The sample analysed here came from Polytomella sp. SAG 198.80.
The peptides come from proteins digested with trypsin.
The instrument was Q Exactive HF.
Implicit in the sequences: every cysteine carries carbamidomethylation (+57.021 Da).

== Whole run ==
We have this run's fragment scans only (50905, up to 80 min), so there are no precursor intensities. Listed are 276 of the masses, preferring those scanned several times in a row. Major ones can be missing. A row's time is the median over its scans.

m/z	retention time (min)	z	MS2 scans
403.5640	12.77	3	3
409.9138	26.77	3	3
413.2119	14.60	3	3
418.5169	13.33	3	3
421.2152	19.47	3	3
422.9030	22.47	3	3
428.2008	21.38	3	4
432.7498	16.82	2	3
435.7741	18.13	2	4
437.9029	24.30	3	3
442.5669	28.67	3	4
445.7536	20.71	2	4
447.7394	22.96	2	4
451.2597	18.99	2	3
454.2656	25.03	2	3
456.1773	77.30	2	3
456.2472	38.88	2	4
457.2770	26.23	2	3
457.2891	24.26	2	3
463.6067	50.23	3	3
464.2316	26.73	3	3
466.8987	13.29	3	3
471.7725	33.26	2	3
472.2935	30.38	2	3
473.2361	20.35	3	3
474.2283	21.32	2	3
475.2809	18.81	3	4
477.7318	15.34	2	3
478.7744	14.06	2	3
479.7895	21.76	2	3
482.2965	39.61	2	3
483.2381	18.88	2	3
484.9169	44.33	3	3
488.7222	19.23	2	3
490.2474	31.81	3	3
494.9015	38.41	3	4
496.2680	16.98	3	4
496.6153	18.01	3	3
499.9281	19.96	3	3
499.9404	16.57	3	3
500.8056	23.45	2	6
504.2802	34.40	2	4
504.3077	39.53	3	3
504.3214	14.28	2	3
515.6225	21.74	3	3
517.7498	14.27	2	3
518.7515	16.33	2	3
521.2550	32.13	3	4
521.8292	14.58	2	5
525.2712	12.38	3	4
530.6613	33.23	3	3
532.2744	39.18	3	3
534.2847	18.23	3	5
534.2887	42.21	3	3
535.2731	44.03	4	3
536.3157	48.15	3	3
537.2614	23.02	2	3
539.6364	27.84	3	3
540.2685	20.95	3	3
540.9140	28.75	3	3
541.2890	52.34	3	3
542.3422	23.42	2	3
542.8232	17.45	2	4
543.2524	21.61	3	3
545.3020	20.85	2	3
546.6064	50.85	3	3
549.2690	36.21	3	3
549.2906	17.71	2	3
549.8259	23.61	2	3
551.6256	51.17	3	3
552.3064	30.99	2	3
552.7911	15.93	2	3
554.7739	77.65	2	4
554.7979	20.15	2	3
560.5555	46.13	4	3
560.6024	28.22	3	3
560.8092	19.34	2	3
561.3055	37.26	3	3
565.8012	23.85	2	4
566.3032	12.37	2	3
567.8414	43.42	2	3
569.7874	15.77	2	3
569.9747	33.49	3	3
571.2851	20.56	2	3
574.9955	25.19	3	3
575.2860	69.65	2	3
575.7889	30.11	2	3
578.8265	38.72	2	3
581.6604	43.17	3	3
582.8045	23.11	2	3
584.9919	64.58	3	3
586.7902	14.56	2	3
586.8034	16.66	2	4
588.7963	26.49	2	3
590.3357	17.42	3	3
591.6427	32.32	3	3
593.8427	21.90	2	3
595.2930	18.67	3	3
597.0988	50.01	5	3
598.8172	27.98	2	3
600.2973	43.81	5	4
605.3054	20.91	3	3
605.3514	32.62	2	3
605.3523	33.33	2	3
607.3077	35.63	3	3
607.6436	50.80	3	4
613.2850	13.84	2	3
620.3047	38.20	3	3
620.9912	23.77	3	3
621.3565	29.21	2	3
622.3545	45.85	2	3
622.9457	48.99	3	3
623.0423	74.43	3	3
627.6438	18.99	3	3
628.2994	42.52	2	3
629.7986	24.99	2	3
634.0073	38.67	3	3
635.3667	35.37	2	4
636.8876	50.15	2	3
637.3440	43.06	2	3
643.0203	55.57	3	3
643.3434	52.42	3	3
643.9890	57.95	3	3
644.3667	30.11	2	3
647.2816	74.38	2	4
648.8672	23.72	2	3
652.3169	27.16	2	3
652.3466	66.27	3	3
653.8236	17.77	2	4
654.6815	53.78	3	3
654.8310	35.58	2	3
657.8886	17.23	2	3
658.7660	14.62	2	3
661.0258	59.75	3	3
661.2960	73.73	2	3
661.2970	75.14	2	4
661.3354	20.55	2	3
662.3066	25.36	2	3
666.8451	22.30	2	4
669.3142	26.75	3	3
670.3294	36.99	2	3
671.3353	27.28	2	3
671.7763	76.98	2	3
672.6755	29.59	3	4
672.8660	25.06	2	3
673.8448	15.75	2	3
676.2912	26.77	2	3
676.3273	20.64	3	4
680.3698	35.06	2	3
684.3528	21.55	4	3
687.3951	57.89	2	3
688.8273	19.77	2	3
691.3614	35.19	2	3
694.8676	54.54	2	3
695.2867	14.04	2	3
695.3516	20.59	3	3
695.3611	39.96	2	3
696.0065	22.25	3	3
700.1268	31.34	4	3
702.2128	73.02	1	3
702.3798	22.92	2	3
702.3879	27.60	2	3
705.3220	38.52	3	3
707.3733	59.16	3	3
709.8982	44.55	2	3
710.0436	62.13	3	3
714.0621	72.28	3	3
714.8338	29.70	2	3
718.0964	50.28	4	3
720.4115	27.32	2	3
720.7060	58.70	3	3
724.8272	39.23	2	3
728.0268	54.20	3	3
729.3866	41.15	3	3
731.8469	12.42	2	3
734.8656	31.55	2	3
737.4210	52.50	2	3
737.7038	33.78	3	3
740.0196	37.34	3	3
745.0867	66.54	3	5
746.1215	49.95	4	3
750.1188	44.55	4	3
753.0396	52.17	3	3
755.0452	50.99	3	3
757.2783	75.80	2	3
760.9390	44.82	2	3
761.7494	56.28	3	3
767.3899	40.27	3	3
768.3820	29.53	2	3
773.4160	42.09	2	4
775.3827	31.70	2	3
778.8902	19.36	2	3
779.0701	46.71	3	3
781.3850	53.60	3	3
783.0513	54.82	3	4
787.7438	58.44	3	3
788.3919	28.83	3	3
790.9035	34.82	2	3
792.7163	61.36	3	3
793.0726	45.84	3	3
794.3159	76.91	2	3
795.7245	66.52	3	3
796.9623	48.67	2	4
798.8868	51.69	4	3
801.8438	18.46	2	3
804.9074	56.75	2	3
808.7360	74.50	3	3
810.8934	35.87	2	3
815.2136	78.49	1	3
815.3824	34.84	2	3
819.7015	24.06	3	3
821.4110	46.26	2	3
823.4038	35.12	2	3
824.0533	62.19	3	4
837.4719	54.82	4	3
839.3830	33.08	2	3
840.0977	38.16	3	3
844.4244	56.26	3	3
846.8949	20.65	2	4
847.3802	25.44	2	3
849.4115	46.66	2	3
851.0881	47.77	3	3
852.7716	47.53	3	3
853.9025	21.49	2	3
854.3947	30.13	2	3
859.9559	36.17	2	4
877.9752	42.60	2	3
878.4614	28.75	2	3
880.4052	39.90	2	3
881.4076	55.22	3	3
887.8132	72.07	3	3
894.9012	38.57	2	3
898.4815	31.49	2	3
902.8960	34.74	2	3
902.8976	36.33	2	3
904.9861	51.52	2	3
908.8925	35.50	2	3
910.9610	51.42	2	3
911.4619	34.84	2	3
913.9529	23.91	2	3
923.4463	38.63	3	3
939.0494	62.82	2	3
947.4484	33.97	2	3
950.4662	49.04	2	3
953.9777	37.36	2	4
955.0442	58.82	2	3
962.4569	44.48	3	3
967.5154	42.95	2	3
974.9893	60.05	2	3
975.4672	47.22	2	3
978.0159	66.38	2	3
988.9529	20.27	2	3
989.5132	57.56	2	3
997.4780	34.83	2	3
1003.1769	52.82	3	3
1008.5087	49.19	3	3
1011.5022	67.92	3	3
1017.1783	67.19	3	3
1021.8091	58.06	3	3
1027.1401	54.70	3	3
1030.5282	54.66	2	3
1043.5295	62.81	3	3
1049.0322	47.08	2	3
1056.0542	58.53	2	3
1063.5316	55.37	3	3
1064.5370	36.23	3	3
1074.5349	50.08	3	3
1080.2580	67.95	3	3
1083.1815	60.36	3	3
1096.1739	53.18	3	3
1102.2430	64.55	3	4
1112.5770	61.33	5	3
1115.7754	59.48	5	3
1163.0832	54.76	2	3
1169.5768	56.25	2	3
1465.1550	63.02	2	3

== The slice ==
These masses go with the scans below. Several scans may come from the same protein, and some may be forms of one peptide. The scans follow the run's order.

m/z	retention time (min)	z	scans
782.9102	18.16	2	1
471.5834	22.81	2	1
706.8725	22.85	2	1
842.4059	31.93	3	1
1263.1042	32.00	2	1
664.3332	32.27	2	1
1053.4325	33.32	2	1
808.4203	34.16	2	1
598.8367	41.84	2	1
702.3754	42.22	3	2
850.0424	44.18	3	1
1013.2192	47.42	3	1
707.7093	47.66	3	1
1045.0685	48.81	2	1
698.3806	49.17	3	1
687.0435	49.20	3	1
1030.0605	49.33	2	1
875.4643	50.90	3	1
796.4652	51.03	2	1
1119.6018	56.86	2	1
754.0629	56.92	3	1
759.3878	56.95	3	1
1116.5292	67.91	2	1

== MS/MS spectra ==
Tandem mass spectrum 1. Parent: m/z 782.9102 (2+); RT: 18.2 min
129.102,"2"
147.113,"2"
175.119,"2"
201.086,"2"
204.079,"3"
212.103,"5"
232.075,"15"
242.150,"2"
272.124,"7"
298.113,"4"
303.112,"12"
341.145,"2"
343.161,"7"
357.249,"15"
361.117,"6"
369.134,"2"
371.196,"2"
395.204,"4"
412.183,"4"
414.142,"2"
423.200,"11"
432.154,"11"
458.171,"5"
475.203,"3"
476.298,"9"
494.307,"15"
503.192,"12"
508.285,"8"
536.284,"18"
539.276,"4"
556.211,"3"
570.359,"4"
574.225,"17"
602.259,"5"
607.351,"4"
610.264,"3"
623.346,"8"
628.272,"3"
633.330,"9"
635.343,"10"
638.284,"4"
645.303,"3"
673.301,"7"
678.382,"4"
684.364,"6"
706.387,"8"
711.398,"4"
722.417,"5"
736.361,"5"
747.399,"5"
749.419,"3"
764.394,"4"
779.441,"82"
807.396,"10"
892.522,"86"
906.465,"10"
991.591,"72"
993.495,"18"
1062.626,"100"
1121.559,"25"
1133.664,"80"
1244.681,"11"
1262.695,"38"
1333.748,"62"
Best candidate: ACAEAAVIGVEHPIK - 0.99
From: acetate--CoA ligase (PPAR00522_LOCUS4454, A0A7S0USI9, Polytomella parva)
Peak identities: 129.102 -> y1-H2O | 147.113 -> y1 | 201.086 -> AE internal | 204.079 -> a2 | 232.075 -> b2 | 242.150 -> AAV internal | 272.124 -> AEA internal | 303.112 -> b3 | 343.161 -> AEAA internal | 357.249 -> y3 | 361.117 -> CAE internal | 414.142 -> b4-H2O | 423.200 -> GVEH internal | 432.154 -> b4 | 476.298 -> y4-H2O | 494.307 -> y4 | 503.192 -> b5 | 556.211 -> b6-H2O | 574.225 -> b6 | 623.346 -> y5 | 645.303 -> a7 | 673.301 -> b7 | 722.417 -> y6 | 747.399 -> y14 2+ | 779.441 -> y7 | 892.522 -> y8 | 991.591 -> y9 | 1062.626 -> y10 | 1133.664 -> y11 | 1262.695 -> y12 | 1333.748 -> y13

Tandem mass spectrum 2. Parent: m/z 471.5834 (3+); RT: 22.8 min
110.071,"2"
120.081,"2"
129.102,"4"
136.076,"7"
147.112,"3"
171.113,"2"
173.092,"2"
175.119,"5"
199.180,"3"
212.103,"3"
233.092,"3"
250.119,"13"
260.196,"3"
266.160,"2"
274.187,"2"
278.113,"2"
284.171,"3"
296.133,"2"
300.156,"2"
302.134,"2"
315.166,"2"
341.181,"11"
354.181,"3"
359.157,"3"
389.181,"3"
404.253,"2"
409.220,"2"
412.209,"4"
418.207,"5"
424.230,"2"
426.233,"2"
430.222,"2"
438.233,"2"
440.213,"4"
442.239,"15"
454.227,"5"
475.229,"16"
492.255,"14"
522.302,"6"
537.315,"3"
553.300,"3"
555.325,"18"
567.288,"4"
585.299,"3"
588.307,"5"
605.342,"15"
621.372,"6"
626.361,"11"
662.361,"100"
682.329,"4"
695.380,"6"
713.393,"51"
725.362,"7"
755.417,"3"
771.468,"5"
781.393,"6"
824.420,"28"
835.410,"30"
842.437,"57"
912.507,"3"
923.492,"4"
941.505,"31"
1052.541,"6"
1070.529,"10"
Best candidate: IGTAEVESALTGHK - 0.99
From: acetate--CoA ligase (PPAR00522_LOCUS4454, A0A7S0USI9, Polytomella parva)
Peak identities: 110.071 -> Imm-H | 129.102 -> y1-H2O | 147.112 -> y1 | 171.113 -> b2 | 173.092 -> TA internal | 266.160 -> y2-H2O | 284.171 -> y2 | 296.133 -> TGH internal | 300.156 -> AEV internal | 302.134 -> TAE internal | 359.157 -> GTAE internal | 409.220 -> LTGH internal | 424.230 -> y4-H2O | 442.239 -> y4 | 454.227 -> b5-H2O | 537.315 -> y5-H2O | 553.300 -> b6-H2O | 555.325 -> y5 | 626.361 -> y6 | 695.380 -> y7-H2O | 713.393 -> y7 | 824.420 -> y8-H2O | 842.437 -> y8 | 923.492 -> y9-H2O | 941.505 -> y9 | 1052.541 -> y10-H2O

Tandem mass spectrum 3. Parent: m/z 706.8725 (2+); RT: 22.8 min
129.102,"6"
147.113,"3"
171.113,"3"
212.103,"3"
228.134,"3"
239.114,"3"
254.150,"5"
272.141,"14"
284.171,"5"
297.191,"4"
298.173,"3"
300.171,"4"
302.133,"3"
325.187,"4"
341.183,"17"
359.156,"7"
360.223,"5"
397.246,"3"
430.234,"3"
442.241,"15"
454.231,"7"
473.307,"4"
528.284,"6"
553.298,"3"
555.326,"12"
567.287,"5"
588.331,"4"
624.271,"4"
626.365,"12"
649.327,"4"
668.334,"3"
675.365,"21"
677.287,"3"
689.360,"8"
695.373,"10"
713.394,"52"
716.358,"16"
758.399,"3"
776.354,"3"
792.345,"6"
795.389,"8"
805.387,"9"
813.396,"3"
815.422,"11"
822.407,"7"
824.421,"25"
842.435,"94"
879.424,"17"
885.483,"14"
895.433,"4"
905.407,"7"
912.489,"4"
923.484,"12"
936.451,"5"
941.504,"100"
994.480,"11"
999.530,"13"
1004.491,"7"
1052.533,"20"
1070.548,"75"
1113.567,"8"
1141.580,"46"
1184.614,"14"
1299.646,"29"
The same neutral mass as scan 2, at another charge and at about the same time. Recurring here: that scan's y1, y2, y4, y5, y6, y7, y8 and y9.
Best candidate: IGTAEVESALTGHK - 0.99
From: acetate--CoA ligase (PPAR00522_LOCUS4454, A0A7S0USI9, Polytomella parva)
Peak identities: 129.102 -> y1-H2O | 147.113 -> y1 | 171.113 -> b2 | 254.150 -> b3-H2O | 284.171 -> y2 | 302.133 -> TAE internal | 325.187 -> b4-H2O | 359.156 -> GTAE internal | 442.241 -> y4 | 454.231 -> b5-H2O | 553.298 -> b6-H2O | 555.326 -> y5 | 626.365 -> y6 | 713.394 -> y7 | 824.421 -> y8-H2O | 842.435 -> y8 | 941.504 -> y9 | 1052.533 -> y10-H2O | 1070.548 -> y10 | 1141.580 -> y11 | 1299.646 -> y13

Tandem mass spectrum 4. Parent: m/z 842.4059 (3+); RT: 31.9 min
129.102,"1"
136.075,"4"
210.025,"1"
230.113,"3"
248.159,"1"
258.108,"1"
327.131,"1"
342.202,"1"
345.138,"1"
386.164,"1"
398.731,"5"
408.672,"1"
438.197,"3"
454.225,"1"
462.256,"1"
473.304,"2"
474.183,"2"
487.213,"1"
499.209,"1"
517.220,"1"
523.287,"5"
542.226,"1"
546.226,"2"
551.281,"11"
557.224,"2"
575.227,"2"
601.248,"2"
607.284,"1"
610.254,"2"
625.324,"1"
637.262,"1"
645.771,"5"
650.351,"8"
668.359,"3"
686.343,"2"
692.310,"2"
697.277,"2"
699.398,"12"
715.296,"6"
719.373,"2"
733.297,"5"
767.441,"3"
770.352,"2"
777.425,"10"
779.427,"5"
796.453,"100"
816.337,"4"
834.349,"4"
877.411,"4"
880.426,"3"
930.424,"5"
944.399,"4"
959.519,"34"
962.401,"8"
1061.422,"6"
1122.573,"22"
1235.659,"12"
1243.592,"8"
Best candidate: TQDETSATQEQALYYPPENIVK - 0.99
From: acetate--CoA ligase (PPAR00522_LOCUS4454, A0A7S0USI9, Polytomella parva)
Peak identities: 129.102 -> y1-H2O | 136.075 -> Imm-Y | 230.113 -> b2 | 258.108 -> QE internal | 327.131 -> b3-H2O | 345.138 -> b3 | 386.164 -> QEQ internal | 398.731 -> y7 2+ | 438.197 -> PPEN internal | 454.225 -> PENI internal | 473.304 -> y4 | 474.183 -> b4 | 487.213 -> TQEQ internal | 551.281 -> PPENI internal | 557.224 -> b5-H2O | 575.227 -> b5 | 650.351 -> PPENIV internal | 699.398 -> y6 | 715.296 -> b7-H2O | 733.297 -> b7 | 779.427 -> y7-NH3 | 796.453 -> y7 | 816.337 -> b8-H2O | 834.349 -> b8 | 944.399 -> b9-H2O | 959.519 -> y8 | 962.401 -> b9 | 1122.573 -> y9 | 1235.659 -> y10

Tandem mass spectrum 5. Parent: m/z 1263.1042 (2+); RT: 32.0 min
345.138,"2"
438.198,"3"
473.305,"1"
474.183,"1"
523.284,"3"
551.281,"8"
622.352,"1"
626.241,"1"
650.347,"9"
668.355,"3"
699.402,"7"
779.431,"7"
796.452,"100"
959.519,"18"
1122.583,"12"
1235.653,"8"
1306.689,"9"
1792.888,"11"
The same neutral mass as scan 4, at another charge and at about the same time. The peaks in common include scan 4's b3, b4, y4, y6, y7, y8, y9 and y10.
Best candidate: TQDETSATQEQALYYPPENIVK - 0.90
From: acetate--CoA ligase (PPAR00522_LOCUS4454, A0A7S0USI9, Polytomella parva)
Peak identities: 345.138 -> b3 | 438.198 -> PPEN internal | 473.305 -> y4 | 474.183 -> b4 | 551.281 -> PPENI internal | 650.347 -> PPENIV internal | 699.402 -> y6 | 779.431 -> y7-NH3 | 796.452 -> y7 | 959.519 -> y8 | 1122.583 -> y9 | 1235.653 -> y10 | 1306.689 -> y11 | 1792.888 -> y15

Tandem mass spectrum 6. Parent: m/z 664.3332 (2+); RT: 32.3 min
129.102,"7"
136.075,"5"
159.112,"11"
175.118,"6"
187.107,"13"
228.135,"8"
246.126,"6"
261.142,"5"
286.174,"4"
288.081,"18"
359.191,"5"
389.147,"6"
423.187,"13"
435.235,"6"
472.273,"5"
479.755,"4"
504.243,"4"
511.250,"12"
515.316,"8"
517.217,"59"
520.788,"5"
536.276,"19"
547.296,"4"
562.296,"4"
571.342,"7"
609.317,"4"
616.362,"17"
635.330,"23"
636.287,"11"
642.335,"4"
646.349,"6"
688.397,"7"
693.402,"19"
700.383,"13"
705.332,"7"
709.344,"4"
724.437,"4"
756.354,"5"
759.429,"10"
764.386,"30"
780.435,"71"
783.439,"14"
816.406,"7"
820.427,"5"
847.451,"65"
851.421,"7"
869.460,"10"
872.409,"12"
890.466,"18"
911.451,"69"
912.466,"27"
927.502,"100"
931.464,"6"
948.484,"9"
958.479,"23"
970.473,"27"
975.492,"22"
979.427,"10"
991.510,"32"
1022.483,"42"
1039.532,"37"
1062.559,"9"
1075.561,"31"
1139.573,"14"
Best candidate: DGDLFSYINKR - 0.99
From: Protein kinase domain-containing protein (PPAR00522_LOCUS1216, A0A7S0Y9W3, Polytomella parva)
Peak identities: 136.075 -> Imm-Y | 175.118 -> y1 | 288.081 -> b3 | 511.250 -> LFSY internal | 693.402 -> y5 | 780.435 -> y6 | 927.502 -> y7

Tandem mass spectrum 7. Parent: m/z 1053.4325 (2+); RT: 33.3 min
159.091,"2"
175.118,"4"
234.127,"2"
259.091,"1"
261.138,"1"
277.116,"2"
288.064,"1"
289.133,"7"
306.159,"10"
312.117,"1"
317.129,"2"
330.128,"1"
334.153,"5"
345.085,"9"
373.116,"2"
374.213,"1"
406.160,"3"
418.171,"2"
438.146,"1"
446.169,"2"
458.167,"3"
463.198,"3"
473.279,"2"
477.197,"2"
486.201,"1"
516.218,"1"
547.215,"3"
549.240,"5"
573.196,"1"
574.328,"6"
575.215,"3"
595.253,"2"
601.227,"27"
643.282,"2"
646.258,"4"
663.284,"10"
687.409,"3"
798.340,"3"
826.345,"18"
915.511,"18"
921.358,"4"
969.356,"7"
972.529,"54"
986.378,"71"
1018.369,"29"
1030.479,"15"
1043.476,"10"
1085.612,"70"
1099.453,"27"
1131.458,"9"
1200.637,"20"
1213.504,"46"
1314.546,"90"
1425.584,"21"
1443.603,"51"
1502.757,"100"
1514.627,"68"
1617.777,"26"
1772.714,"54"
Best candidate: WFEEAETNICYNCVDR - 0.99
From: acetate--CoA ligase (PPAR00522_LOCUS4454, A0A7S0USI9, Polytomella parva)
Peak identities: 159.091 -> Imm-W | 175.118 -> y1 | 259.091 -> EE internal | 277.116 -> FE internal | 306.159 -> a2 | 312.117 -> EEA-H2O internal | 330.128 -> EEA internal | 334.153 -> b2 | 406.160 -> FEE internal | 463.198 -> b3 | 477.197 -> FEEA internal | 549.240 -> y4 | 646.258 -> y5-NH3 | 663.284 -> b5 | 826.345 -> y6 | 969.356 -> y7-NH3 | 986.378 -> y7 | 1099.453 -> y8 | 1213.504 -> y9 | 1314.546 -> y10 | 1425.584 -> b11-H2O | 1443.603 -> b11 | 1514.627 -> y12 | 1772.714 -> y14

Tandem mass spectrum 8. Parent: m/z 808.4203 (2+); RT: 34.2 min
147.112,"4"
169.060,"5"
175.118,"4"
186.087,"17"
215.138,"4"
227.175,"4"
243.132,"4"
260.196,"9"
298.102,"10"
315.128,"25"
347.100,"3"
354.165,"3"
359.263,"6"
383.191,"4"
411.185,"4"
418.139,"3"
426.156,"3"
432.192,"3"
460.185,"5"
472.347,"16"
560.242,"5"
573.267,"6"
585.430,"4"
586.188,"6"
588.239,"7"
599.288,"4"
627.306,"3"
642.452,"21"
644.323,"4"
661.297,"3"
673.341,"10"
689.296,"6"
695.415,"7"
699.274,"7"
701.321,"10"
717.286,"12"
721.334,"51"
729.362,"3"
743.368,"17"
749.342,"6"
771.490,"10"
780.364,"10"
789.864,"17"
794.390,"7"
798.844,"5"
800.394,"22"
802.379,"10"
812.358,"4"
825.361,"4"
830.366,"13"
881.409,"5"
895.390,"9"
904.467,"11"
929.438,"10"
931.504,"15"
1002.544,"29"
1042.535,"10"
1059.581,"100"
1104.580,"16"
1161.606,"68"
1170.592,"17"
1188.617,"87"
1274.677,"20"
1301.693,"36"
Best candidate: GQELEGACEGILVIK - 0.99
From: acetate--CoA ligase (PPAR00522_LOCUS4454, A0A7S0USI9, Polytomella parva)
Peak identities: 147.112 -> y1 | 169.060 -> b2-NH3 | 186.087 -> b2 | 215.138 -> EL-CO internal | 227.175 -> IL internal | 243.132 -> EL internal | 260.196 -> y2 | 298.102 -> b3-NH3 | 315.128 -> b3 | 347.100 -> CEG internal | 359.263 -> y3 | 411.185 -> b4-NH3 | 418.139 -> EGAC internal | 460.185 -> CEGI internal | 472.347 -> y4 | 585.430 -> y5 | 642.452 -> y6 | 771.490 -> y7 | 1059.581 -> y10 | 1188.617 -> y11

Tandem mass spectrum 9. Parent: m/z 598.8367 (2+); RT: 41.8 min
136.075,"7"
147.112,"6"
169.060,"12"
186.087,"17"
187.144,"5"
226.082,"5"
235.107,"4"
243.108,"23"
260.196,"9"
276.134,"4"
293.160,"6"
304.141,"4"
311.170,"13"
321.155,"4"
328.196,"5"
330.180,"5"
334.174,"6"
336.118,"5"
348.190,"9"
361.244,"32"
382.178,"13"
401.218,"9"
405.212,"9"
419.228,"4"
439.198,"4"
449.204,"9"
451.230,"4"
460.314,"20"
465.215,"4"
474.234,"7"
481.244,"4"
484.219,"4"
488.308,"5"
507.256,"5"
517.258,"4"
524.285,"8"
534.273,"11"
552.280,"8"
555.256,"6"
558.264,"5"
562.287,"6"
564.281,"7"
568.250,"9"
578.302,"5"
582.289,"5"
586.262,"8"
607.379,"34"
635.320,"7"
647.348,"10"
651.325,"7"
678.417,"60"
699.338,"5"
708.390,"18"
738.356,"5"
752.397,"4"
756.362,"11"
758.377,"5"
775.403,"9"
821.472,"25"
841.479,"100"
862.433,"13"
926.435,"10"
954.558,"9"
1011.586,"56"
Best candidate: GQGLYAFVTLK - 0.99
From: acetate--CoA ligase (PPAR00522_LOCUS4454, A0A7S0USI9, Polytomella parva)
Peak identities: 136.075 -> Imm-Y | 147.112 -> y1 | 169.060 -> b2-NH3 | 186.087 -> b2 | 226.082 -> b3-NH3 | 235.107 -> YA internal | 243.108 -> b3 | 260.196 -> y2 | 334.174 -> GLY internal | 348.190 -> LYA internal | 361.244 -> y3 | 382.178 -> YAF internal | 405.212 -> GLYA internal | 419.228 -> AFVT internal | 460.314 -> y4 | 481.244 -> YAFV internal | 607.379 -> y5 | 678.417 -> y6 | 841.479 -> y7 | 954.558 -> y8 | 1011.586 -> y9

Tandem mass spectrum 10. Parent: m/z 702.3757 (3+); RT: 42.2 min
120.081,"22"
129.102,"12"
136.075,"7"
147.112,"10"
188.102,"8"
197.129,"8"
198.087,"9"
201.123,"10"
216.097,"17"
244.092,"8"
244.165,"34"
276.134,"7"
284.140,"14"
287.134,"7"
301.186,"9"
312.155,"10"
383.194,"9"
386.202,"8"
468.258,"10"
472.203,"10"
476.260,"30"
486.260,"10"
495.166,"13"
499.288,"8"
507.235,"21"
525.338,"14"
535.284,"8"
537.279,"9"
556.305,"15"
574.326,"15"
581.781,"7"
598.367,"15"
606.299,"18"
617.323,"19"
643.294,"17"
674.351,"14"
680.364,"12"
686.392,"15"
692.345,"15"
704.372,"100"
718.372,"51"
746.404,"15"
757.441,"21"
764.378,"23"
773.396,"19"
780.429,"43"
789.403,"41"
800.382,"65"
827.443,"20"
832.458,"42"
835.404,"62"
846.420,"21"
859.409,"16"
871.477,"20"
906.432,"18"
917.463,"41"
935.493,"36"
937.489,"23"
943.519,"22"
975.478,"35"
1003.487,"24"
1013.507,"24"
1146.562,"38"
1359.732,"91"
Best candidate: NTIGAFAAPDVIHW[Oxidation]APALPK - 0.35
From: acetate--CoA ligase (PPAR00522_LOCUS4454, A0A7S0USI9, Polytomella parva), if the peptide is right
Peak identities: 120.081 -> Imm-F | 129.102 -> y1-H2O | 147.112 -> y1 | 188.102 -> a2 | 198.087 -> b2-H2O | 216.097 -> b2 | 244.165 -> y2 | 276.134 -> GAF internal | 301.186 -> a3 | 312.155 -> b3-NH3 | 383.194 -> APDV internal | 386.202 -> b4 | 468.258 -> y8 2+ | 525.338 -> y5 | 574.326 -> y10 2+ | 680.364 -> y12 2+ | 935.493 -> y8 | 1359.732 -> y12

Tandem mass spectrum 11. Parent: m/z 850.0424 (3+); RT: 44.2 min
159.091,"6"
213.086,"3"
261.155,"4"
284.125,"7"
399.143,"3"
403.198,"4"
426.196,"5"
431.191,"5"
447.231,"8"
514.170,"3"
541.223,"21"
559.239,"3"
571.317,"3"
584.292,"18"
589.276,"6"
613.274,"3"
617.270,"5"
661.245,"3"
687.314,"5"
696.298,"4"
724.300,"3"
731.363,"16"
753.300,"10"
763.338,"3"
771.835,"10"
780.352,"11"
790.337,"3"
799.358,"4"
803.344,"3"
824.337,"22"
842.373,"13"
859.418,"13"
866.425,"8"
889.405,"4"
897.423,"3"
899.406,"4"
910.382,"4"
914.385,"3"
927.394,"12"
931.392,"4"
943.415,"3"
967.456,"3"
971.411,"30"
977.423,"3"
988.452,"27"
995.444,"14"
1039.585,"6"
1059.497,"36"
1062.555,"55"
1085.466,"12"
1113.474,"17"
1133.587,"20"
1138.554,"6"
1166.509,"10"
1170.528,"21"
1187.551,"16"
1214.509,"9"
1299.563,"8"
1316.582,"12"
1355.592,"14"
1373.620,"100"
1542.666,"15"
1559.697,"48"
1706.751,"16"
Best candidate: QSLDDPDAFWGEQAEQFHWNK - 0.99
From: acetate--CoA ligase (PPAR00522_LOCUS4454, A0A7S0USI9, Polytomella parva)
Peak identities: 159.091 -> Imm-W | 213.086 -> DP internal | 261.155 -> y2 | 284.125 -> PDA internal | 426.196 -> b4-H2O | 431.191 -> PDAF internal | 447.231 -> y3 | 541.223 -> b5-H2O | 559.239 -> b5 | 584.292 -> y4 | 617.270 -> PDAFW internal | 687.314 -> y11 2+ | 731.363 -> y5 | 753.300 -> b7-H2O | 771.835 -> y12-NH3 2+ | 780.352 -> y12 2+ | 824.337 -> b8-H2O | 859.418 -> y6 | 889.405 -> y14 2+ | 971.411 -> b9-H2O | 988.452 -> y7 | 995.444 -> y16 2+ | 1059.497 -> y8 | 1170.528 -> y9-NH3 | 1187.551 -> y9 | 1214.509 -> b11-H2O | 1299.563 -> y10-NH3 | 1373.620 -> y11 | 1559.697 -> y12 | 1706.751 -> y13

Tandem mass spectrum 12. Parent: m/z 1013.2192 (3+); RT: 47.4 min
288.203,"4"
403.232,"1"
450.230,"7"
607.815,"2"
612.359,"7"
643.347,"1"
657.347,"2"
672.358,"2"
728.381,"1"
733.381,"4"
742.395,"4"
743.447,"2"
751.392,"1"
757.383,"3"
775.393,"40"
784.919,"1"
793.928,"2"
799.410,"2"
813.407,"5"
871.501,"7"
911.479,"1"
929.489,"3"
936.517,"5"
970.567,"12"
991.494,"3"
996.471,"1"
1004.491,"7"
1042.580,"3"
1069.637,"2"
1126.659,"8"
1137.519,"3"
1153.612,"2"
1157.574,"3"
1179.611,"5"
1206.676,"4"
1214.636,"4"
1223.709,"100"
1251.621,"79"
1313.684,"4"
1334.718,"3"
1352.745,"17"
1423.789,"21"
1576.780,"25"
Best candidate: IATKEEKELGDVSTLAEPGVVQQLVDLR - 0.99
From: acetate--CoA ligase (PPAR00522_LOCUS4454, A0A7S0USI9, Polytomella parva)
Peak identities: 288.203 -> y2 | 403.232 -> y3 | 607.815 -> b11 2+ | 612.359 -> y11 2+ | 657.347 -> b12 2+ | 672.358 -> b6 | 742.395 -> b14-H2O 2+ | 743.447 -> y6 | 751.392 -> b14 2+ | 799.410 -> b15-NH3 2+ | 871.501 -> y7 | 911.479 -> b8-H2O | 929.489 -> b8 | 970.567 -> y8 | 1042.580 -> b9 | 1069.637 -> y9 | 1126.659 -> y10 | 1206.676 -> y11-NH3 | 1214.636 -> b11 | 1223.709 -> y11 | 1313.684 -> b12 | 1352.745 -> y12 | 1423.789 -> y13

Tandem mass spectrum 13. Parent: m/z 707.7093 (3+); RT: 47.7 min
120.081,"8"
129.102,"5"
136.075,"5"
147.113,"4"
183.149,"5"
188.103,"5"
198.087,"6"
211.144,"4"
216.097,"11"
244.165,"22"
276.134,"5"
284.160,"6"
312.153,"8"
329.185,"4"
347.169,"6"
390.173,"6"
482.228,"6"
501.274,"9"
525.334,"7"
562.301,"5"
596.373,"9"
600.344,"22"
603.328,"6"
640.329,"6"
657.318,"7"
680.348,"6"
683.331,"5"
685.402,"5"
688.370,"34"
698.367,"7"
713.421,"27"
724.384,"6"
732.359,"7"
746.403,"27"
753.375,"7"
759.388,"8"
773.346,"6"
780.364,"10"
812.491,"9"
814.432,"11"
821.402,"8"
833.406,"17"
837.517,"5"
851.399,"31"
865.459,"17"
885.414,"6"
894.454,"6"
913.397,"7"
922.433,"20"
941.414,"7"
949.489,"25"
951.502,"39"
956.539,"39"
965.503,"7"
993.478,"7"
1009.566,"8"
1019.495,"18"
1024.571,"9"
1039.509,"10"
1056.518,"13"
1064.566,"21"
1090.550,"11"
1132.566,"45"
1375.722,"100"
Best candidate: NTIGAFAAPDVIHW[Dioxidation]APALPK - 0.40
From: acetate--CoA ligase (PPAR00522_LOCUS4454, A0A7S0USI9, Polytomella parva), if the peptide is right
Peak identities: 120.081 -> Imm-F | 129.102 -> y1-H2O | 147.113 -> y1 | 188.103 -> a2 | 198.087 -> b2-H2O | 216.097 -> b2 | 244.165 -> y2 | 276.134 -> GAF internal | 312.153 -> b3-NH3 | 329.185 -> b3 | 347.169 -> GAFA internal | 525.334 -> y5 | 562.301 -> PDVIH internal | 596.373 -> y6 | 688.370 -> y12 2+ | 780.364 -> PDVIHW[Dioxidation] internal | 951.502 -> y8 | 1039.509 -> b11-H2O | 1375.722 -> y12

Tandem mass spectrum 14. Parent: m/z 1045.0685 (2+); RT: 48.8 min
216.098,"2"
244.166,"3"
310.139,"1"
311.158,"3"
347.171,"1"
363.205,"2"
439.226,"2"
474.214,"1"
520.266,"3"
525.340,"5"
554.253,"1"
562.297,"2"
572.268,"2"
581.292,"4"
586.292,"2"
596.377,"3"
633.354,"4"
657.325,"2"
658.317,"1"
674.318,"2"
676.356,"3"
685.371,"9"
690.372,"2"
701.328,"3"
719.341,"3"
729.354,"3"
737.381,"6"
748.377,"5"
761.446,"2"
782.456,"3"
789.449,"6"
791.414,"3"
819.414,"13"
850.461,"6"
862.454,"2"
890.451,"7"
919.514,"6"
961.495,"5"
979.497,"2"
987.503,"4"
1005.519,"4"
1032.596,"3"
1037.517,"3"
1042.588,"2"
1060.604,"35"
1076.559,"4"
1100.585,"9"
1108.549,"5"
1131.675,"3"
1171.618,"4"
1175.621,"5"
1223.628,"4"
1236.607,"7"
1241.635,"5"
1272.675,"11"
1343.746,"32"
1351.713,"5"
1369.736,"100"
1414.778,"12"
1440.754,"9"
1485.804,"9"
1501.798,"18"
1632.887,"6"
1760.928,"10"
Best candidate: NTIGAFAAPDVIHWAPALPK - 0.99
From: acetate--CoA ligase (PPAR00522_LOCUS4454, A0A7S0USI9, Polytomella parva)
Peak identities: 216.098 -> b2 | 244.166 -> y2 | 347.171 -> GAFA internal | 439.226 -> b5-H2O | 525.340 -> y5 | 562.297 -> PDVIH internal | 586.292 -> b6-H2O | 596.377 -> y6 | 658.317 -> b7-NH3 | 729.354 -> b8-NH3 | 748.377 -> PDVIHW internal | 782.456 -> y7 | 919.514 -> y8 | 1032.596 -> y9 | 1131.675 -> y10 | 1343.746 -> y12 | 1414.778 -> y13 | 1632.887 -> y15
Likely interfering peptide: FSGVEQAPPDPILGVSEAFK, 2+, precursor 1044.54. Ions: 581.292 -> y5 | 737.381 -> y7 | 850.461 -> y8 | 1060.604 -> y10 | 1272.675 -> y12 | 1369.736 -> y13

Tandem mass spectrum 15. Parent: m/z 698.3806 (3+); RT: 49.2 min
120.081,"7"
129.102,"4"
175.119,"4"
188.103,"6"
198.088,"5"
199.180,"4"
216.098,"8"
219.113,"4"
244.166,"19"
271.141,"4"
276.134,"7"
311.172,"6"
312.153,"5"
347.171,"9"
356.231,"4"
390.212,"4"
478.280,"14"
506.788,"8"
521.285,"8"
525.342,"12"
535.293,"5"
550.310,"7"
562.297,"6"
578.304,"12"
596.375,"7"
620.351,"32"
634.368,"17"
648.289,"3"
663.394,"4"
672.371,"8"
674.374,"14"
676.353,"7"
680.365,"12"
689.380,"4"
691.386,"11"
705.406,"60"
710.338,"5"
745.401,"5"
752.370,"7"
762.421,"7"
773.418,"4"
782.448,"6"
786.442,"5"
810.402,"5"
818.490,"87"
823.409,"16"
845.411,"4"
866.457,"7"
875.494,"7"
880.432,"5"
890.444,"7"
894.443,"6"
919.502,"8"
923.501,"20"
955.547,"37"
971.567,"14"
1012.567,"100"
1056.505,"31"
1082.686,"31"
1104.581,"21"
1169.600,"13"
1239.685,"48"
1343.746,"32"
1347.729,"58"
Best candidate: NTIGAFAAPDVIHW[Trp->Kynurenin]APALPK - 0.40
From: acetate--CoA ligase (PPAR00522_LOCUS4454, A0A7S0USI9, Polytomella parva), if the peptide is right
Peak identities: 120.081 -> Imm-F | 129.102 -> y1-H2O | 188.103 -> a2 | 198.088 -> b2-H2O | 216.098 -> b2 | 244.166 -> y2 | 311.172 -> b3-H2O | 312.153 -> b3-NH3 | 525.342 -> y5 | 596.375 -> y6 | 674.374 -> y12 2+ | 745.401 -> y14 2+ | 786.442 -> y7 | 923.501 -> y8 | 1347.729 -> y12

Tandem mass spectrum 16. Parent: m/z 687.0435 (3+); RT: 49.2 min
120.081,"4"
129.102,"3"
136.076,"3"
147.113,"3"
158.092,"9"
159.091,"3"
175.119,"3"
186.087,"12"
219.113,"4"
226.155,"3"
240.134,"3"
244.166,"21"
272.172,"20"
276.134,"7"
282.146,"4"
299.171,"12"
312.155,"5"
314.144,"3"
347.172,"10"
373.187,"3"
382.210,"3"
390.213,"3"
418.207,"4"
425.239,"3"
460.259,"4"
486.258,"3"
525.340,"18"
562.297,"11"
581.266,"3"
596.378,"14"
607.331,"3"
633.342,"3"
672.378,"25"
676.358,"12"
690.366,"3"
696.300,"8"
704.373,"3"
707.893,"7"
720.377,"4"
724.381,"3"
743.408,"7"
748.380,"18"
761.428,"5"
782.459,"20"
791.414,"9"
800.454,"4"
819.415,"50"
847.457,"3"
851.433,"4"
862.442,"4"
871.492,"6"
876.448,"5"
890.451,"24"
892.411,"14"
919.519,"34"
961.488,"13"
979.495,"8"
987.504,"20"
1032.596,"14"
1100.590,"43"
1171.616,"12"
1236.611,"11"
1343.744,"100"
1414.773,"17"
Best candidate: NAIGAFAAPDVIHWAPALPK - 0.99
From: a variant or close relative of acetate--CoA ligase (PPAR00522_LOCUS4454, A0A7S0USI9, Polytomella parva)
Peak identities: 120.081 -> Imm-F | 129.102 -> y1-H2O | 147.113 -> y1 | 158.092 -> a2 | 159.091 -> Imm-W | 186.087 -> b2 | 219.113 -> AF internal | 226.155 -> y2-H2O | 240.134 -> AAP internal | 244.166 -> y2 | 276.134 -> GAF internal | 282.146 -> b3-NH3 | 299.171 -> b3 | 312.155 -> PDV internal | 347.172 -> GAFA internal | 425.239 -> PDVI internal | 460.259 -> y8 2+ | 525.340 -> y5 | 562.297 -> PDVIH internal | 596.378 -> y6 | 672.378 -> y12 2+ | 707.893 -> y13 2+ | 743.408 -> y14 2+ | 748.380 -> PDVIHW internal | 782.459 -> y7 | 919.519 -> y8 | 1032.596 -> y9 | 1343.744 -> y12 | 1414.773 -> y13

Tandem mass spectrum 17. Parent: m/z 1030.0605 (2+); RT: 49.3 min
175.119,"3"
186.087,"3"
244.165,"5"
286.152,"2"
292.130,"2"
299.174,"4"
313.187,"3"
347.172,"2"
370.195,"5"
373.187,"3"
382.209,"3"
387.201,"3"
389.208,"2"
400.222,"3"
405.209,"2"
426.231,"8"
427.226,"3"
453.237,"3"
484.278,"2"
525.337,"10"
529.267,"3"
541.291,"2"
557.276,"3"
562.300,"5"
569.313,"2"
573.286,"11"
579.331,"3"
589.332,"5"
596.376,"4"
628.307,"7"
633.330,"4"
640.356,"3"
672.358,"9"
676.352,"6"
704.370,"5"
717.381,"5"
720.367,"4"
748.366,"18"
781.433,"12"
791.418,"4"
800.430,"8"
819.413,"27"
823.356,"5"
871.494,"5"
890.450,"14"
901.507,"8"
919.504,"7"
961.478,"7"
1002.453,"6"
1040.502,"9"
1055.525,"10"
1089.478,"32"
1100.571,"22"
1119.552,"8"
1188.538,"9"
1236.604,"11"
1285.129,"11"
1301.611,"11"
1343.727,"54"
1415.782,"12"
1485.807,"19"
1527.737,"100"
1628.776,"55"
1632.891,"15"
The same neutral mass as scan 16, at another charge and at about the same time. The peaks in common include that scan's b2, b3, y2, y5, y6, y8 and y12.
Best candidate: NAIGAFAAPDVIHWAPALPK - 0.90
From: a variant or close relative of acetate--CoA ligase (PPAR00522_LOCUS4454, A0A7S0USI9, Polytomella parva)
Peak identities: 186.087 -> b2 | 244.165 -> y2 | 299.174 -> b3 | 313.187 -> AIGA internal | 347.172 -> GAFA internal | 387.201 -> FAAP internal | 427.226 -> b5 | 525.337 -> y5 | 557.276 -> b6-NH3 | 562.300 -> PDVIH internal | 596.376 -> y6 | 628.307 -> b7-NH3 | 919.504 -> y8 | 1343.727 -> y12 | 1485.807 -> y14 | 1632.891 -> y15

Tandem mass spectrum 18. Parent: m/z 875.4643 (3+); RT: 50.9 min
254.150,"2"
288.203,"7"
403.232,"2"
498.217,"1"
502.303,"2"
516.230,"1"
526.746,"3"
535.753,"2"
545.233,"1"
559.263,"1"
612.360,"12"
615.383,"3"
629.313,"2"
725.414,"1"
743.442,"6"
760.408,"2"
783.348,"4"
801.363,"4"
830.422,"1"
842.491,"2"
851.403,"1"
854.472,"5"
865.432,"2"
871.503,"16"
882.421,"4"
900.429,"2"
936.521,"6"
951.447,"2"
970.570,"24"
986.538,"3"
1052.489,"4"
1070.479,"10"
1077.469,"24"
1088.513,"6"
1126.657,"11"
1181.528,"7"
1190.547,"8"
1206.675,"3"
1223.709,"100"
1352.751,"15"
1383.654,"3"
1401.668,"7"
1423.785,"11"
Relative to scan 12, this peptide measures about 413.26 Da lighter. Shared peaks include that scan's y6, y7, y8, y10, y11, y11 2+, y12 and y13. Moved by the same mass: that scan's b8 to 516.230 (b4 here), b9 to 629.313 (b5 here), b11 to 801.363 (b7 here), b12 to 900.429 (b8 here).
Best candidate: EEKELGDVSTLAEPGVVQQLVDLR - 0.99
From: acetate--CoA ligase (PPAR00522_LOCUS4454, A0A7S0USI9, Polytomella parva)
Peak identities: 254.150 -> PGV internal | 288.203 -> y2 | 403.232 -> y3 | 498.217 -> b4-H2O | 502.303 -> y4 | 516.230 -> b4 | 535.753 -> b10-H2O 2+ | 612.360 -> y11 2+ | 615.383 -> y5 | 629.313 -> b5 | 743.442 -> y6 | 783.348 -> b7-H2O | 801.363 -> b7 | 854.472 -> y7-NH3 | 871.503 -> y7 | 882.421 -> b8-H2O | 900.429 -> b8 | 970.570 -> y8 | 1088.513 -> b10 | 1126.657 -> y10 | 1206.675 -> y11-NH3 | 1223.709 -> y11 | 1352.751 -> y12 | 1383.654 -> b13-H2O | 1401.668 -> b13 | 1423.785 -> y13

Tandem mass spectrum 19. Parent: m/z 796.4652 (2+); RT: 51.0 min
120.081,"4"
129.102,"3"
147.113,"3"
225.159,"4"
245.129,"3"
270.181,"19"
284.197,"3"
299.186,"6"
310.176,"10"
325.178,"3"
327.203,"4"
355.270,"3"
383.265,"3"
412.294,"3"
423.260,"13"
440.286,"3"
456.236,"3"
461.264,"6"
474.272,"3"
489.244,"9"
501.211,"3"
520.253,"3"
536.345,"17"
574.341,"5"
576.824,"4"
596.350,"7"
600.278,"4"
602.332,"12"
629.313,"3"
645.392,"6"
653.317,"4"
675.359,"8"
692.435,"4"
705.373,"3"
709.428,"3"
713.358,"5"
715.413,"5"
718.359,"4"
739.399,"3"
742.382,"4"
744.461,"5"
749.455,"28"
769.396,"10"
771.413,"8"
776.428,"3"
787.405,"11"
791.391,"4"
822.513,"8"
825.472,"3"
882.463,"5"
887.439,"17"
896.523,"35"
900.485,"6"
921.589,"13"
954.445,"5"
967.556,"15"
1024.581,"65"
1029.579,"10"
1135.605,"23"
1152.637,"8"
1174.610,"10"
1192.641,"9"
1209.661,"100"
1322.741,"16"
Best candidate: VGLLGQGAFGGVILYK - 0.99
From: Protein kinase domain-containing protein (PPAR00522_LOCUS1216, A0A7S0Y9W3, Polytomella parva)
Peak identities: 120.081 -> Imm-F | 129.102 -> a2 | 147.113 -> y1 | 270.181 -> b3 | 284.197 -> GLL internal | 310.176 -> y2 | 327.203 -> GGVI internal | 355.270 -> a4 | 383.265 -> b4 | 412.294 -> a5 | 423.260 -> y3 | 440.286 -> b5 | 536.345 -> y4 | 576.824 -> y11 2+ | 692.435 -> y6 | 749.455 -> y7 | 896.523 -> y8 | 900.485 -> b10 | 967.556 -> y9 | 1024.581 -> y10 | 1135.605 -> y11-NH3 | 1152.637 -> y11 | 1192.641 -> y12-NH3 | 1209.661 -> y12 | 1322.741 -> y13

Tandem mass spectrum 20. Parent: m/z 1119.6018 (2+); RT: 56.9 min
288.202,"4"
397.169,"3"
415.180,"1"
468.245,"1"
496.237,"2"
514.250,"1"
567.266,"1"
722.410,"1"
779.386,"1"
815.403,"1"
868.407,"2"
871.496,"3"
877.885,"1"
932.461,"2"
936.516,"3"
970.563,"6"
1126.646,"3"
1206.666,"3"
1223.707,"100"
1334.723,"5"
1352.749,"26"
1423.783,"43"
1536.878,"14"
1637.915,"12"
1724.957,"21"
Relative to scan 18, the neutral mass is about 386.18 Da lighter. Shared peaks include that scan's y2, y7, y8, y10, y11, y12 and y13. Shifted by that mass: that scan's b7 to 415.180 (b4 here), b8 to 514.250 (b5 here).
Best candidate: ELGDVSTLAEPGVVQQLVDLR - 0.99
From: acetate--CoA ligase (PPAR00522_LOCUS4454, A0A7S0USI9, Polytomella parva)
Peak identities: 288.202 -> y2 | 397.169 -> b4-H2O | 415.180 -> b4 | 496.237 -> b5-H2O | 514.250 -> b5 | 871.496 -> y7 | 970.563 -> y8 | 1126.646 -> y10 | 1223.707 -> y11 | 1352.749 -> y12 | 1423.783 -> y13 | 1536.878 -> y14 | 1637.915 -> y15 | 1724.957 -> y16

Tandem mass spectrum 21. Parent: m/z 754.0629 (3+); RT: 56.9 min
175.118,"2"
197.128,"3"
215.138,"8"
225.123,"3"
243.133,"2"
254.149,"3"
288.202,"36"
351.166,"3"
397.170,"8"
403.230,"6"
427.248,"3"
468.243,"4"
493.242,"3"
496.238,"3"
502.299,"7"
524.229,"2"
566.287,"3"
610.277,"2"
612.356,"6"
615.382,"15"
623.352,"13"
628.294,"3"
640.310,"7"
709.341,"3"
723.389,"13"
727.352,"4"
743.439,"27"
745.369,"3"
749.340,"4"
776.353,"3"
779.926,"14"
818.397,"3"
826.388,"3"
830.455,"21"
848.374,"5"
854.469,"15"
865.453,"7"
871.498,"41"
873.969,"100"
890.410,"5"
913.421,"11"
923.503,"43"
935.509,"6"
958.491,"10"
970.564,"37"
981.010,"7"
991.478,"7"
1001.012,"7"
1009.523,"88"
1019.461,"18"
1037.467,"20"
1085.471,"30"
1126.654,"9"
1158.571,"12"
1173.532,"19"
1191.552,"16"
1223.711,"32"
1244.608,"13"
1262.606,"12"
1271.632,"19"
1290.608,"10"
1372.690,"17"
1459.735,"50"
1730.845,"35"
Against scan 20, the neutral mass is about 21.98 Da heavier. The peaks in common include scan 20's y2, y7, y8, y10 and y11.
Best candidate: ELGDVSTLAEPGVVQQLVDLR and a sodium ion in place of a proton (+21.982 Da), position not fixed by the fragments - 0.90
From: acetate--CoA ligase (PPAR00522_LOCUS4454, A0A7S0USI9, Polytomella parva)
Peak identities: 175.118 -> y1 | 215.138 -> a2 | 225.123 -> b2-H2O | 243.133 -> b2 | 254.149 -> PGV internal | 288.202 -> y2 | 397.170 -> b4-H2O | 403.230 -> y3 | 427.248 -> y7-H2O 2+ | 496.238 -> b5-H2O | 502.299 -> y4 | 612.356 -> y11 2+ | 615.382 -> y5 | 723.389 -> y13 2+ | 743.439 -> y6 | 779.926 -> y14 2+ | 830.455 -> y15 2+ | 854.469 -> y7-NH3 | 865.453 -> y16-NH3 2+ | 871.498 -> y7 | 873.969 -> y16 2+ | 923.503 -> y17 2+ | 970.564 -> y8 | 981.010 -> y18 2+ | 1001.012 -> y19-NH3 2+ | 1009.523 -> y19 2+ | 1019.461 -> b10-H2O | 1037.467 -> b10 | 1126.654 -> y10 | 1173.532 -> b12-H2O | 1191.552 -> b12 | 1223.711 -> y11 | 1290.608 -> b13

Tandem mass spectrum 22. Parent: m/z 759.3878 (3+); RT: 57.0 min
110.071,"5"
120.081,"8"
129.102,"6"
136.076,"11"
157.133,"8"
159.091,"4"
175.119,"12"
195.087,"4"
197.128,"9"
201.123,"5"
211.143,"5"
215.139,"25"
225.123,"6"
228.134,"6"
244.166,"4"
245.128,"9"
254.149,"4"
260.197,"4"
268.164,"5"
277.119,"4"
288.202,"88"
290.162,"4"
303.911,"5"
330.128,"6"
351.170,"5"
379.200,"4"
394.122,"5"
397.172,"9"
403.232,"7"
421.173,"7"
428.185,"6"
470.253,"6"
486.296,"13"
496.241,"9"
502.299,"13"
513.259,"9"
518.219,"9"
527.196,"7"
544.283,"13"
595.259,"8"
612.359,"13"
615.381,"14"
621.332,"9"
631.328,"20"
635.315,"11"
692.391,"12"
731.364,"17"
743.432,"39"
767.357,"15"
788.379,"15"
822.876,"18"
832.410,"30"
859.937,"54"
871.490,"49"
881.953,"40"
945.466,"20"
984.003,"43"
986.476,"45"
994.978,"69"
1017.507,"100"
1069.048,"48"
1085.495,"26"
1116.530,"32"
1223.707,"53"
Relative to scan 20, the neutral mass is about 37.95 Da heavier. The peaks in common include that scan's y2, y7 and y11.
Best candidate: ELGDVSTLAEPGVVQQLVDLR + a potassium ion in place of a proton (+37.956 Da) (site open) - 0.90
From: acetate--CoA ligase (PPAR00522_LOCUS4454, A0A7S0USI9, Polytomella parva)
Peak identities: 175.119 -> y1 | 215.139 -> a2 | 225.123 -> b2-H2O | 228.134 -> VQ internal | 254.149 -> PGV internal | 288.202 -> y2 | 397.172 -> b4-H2O | 403.232 -> y3 | 496.241 -> b5-H2O | 502.299 -> y4 | 612.359 -> y11 2+ | 615.381 -> y5 | 731.364 -> y13 2+ | 743.432 -> y6 | 871.490 -> y7 | 881.953 -> y16 2+ | 1017.507 -> y19 2+ | 1223.707 -> y11

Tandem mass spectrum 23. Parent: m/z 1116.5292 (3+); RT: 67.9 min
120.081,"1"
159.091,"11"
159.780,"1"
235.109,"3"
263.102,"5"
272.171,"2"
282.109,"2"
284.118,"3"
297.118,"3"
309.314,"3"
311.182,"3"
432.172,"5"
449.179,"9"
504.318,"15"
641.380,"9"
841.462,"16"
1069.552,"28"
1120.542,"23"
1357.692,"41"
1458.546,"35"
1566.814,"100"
Best candidate: DFWLQDAIADLSDECPITWVEAEHPLFK via the M+2 peak - 0.85
From: acetate--CoA ligase (PPAR00522_LOCUS4454, A0A7S0USI9, Polytomella parva)
Peak identities: 120.081 -> Imm-F | 159.091 -> Imm-W | 235.109 -> a2 | 263.102 -> b2 | 449.179 -> b3 | 504.318 -> y4 | 641.380 -> y5 | 841.462 -> y7 | 1069.552 -> y9 | 1566.814 -> y13

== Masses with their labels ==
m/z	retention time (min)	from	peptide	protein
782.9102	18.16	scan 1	ACAEAAVIGVEHPIK	acetate--CoA ligase (A0A7S0USI9)
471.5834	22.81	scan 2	IGTAEVESALTGHK	acetate--CoA ligase (A0A7S0USI9)
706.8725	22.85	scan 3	IGTAEVESALTGHK	acetate--CoA ligase (A0A7S0USI9)
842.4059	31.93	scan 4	TQDETSATQEQALYYPPENIVK	acetate--CoA ligase (A0A7S0USI9)
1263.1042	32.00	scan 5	TQDETSATQEQALYYPPENIVK	acetate--CoA ligase (A0A7S0USI9)
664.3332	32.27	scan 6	DGDLFSYINKR	Protein kinase domain-containing protein (A0A7S0Y9W3)
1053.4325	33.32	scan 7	WFEEAETNICYNCVDR	acetate--CoA ligase (A0A7S0USI9)
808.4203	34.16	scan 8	GQELEGACEGILVIK	acetate--CoA ligase (A0A7S0USI9)
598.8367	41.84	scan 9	GQGLYAFVTLK	acetate--CoA ligase (A0A7S0USI9)
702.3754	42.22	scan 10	NTIGAFAAPDVIHW[Oxidation]APALPK (only a guess)	acetate--CoA ligase (A0A7S0USI9), if the peptide is right
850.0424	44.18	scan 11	QSLDDPDAFWGEQAEQFHWNK	acetate--CoA ligase (A0A7S0USI9)
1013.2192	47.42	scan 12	IATKEEKELGDVSTLAEPGVVQQLVDLR	acetate--CoA ligase (A0A7S0USI9)
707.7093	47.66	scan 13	NTIGAFAAPDVIHW[Dioxidation]APALPK (only a guess)	acetate--CoA ligase (A0A7S0USI9), if the peptide is right
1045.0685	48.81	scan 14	NTIGAFAAPDVIHWAPALPK	acetate--CoA ligase (A0A7S0USI9)
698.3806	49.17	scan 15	NTIGAFAAPDVIHW[Trp->Kynurenin]APALPK (only a guess)	acetate--CoA ligase (A0A7S0USI9), if the peptide is right
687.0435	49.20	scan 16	NAIGAFAAPDVIHWAPALPK	a variant or close relative of acetate--CoA ligase (A0A7S0USI9)
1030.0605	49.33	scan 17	NAIGAFAAPDVIHWAPALPK	a variant or close relative of acetate--CoA ligase (A0A7S0USI9)
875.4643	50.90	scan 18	EEKELGDVSTLAEPGVVQQLVDLR	acetate--CoA ligase (A0A7S0USI9)
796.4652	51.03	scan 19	VGLLGQGAFGGVILYK	Protein kinase domain-containing protein (A0A7S0Y9W3)
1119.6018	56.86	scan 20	ELGDVSTLAEPGVVQQLVDLR	acetate--CoA ligase (A0A7S0USI9)
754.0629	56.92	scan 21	ELGDVSTLAEPGVVQQLVDLR plus a sodium ion in place of a proton (+21.982 Da), site not determined	acetate--CoA ligase (A0A7S0USI9)
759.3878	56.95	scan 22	ELGDVSTLAEPGVVQQLVDLR plus a potassium ion in place of a proton (+37.956 Da), site not determined	acetate--CoA ligase (A0A7S0USI9)
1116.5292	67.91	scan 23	DFWLQDAIADLSDECPITWVEAEHPLFK via the M+2 peak	acetate--CoA ligase (A0A7S0USI9)

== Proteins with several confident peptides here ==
- Scans 1, 2, 3, 4, 5, 7, 8, 9, 11, 12, 14, 16, 17, 18, 20, 21, 22 and 23: 13 peptides of acetate--CoA ligase (PPAR00522_LOCUS4454, A0A7S0USI9, Polytomella parva) or of its close relatives. Scans 10, 13 and 15 may belong here too.
- Scans 6 and 19: 2 peptides of Protein kinase domain-containing protein (PPAR00522_LOCUS1216, A0A7S0Y9W3, Polytomella parva). These scans cover residues 20-35 and 101-111 of its 365 residues.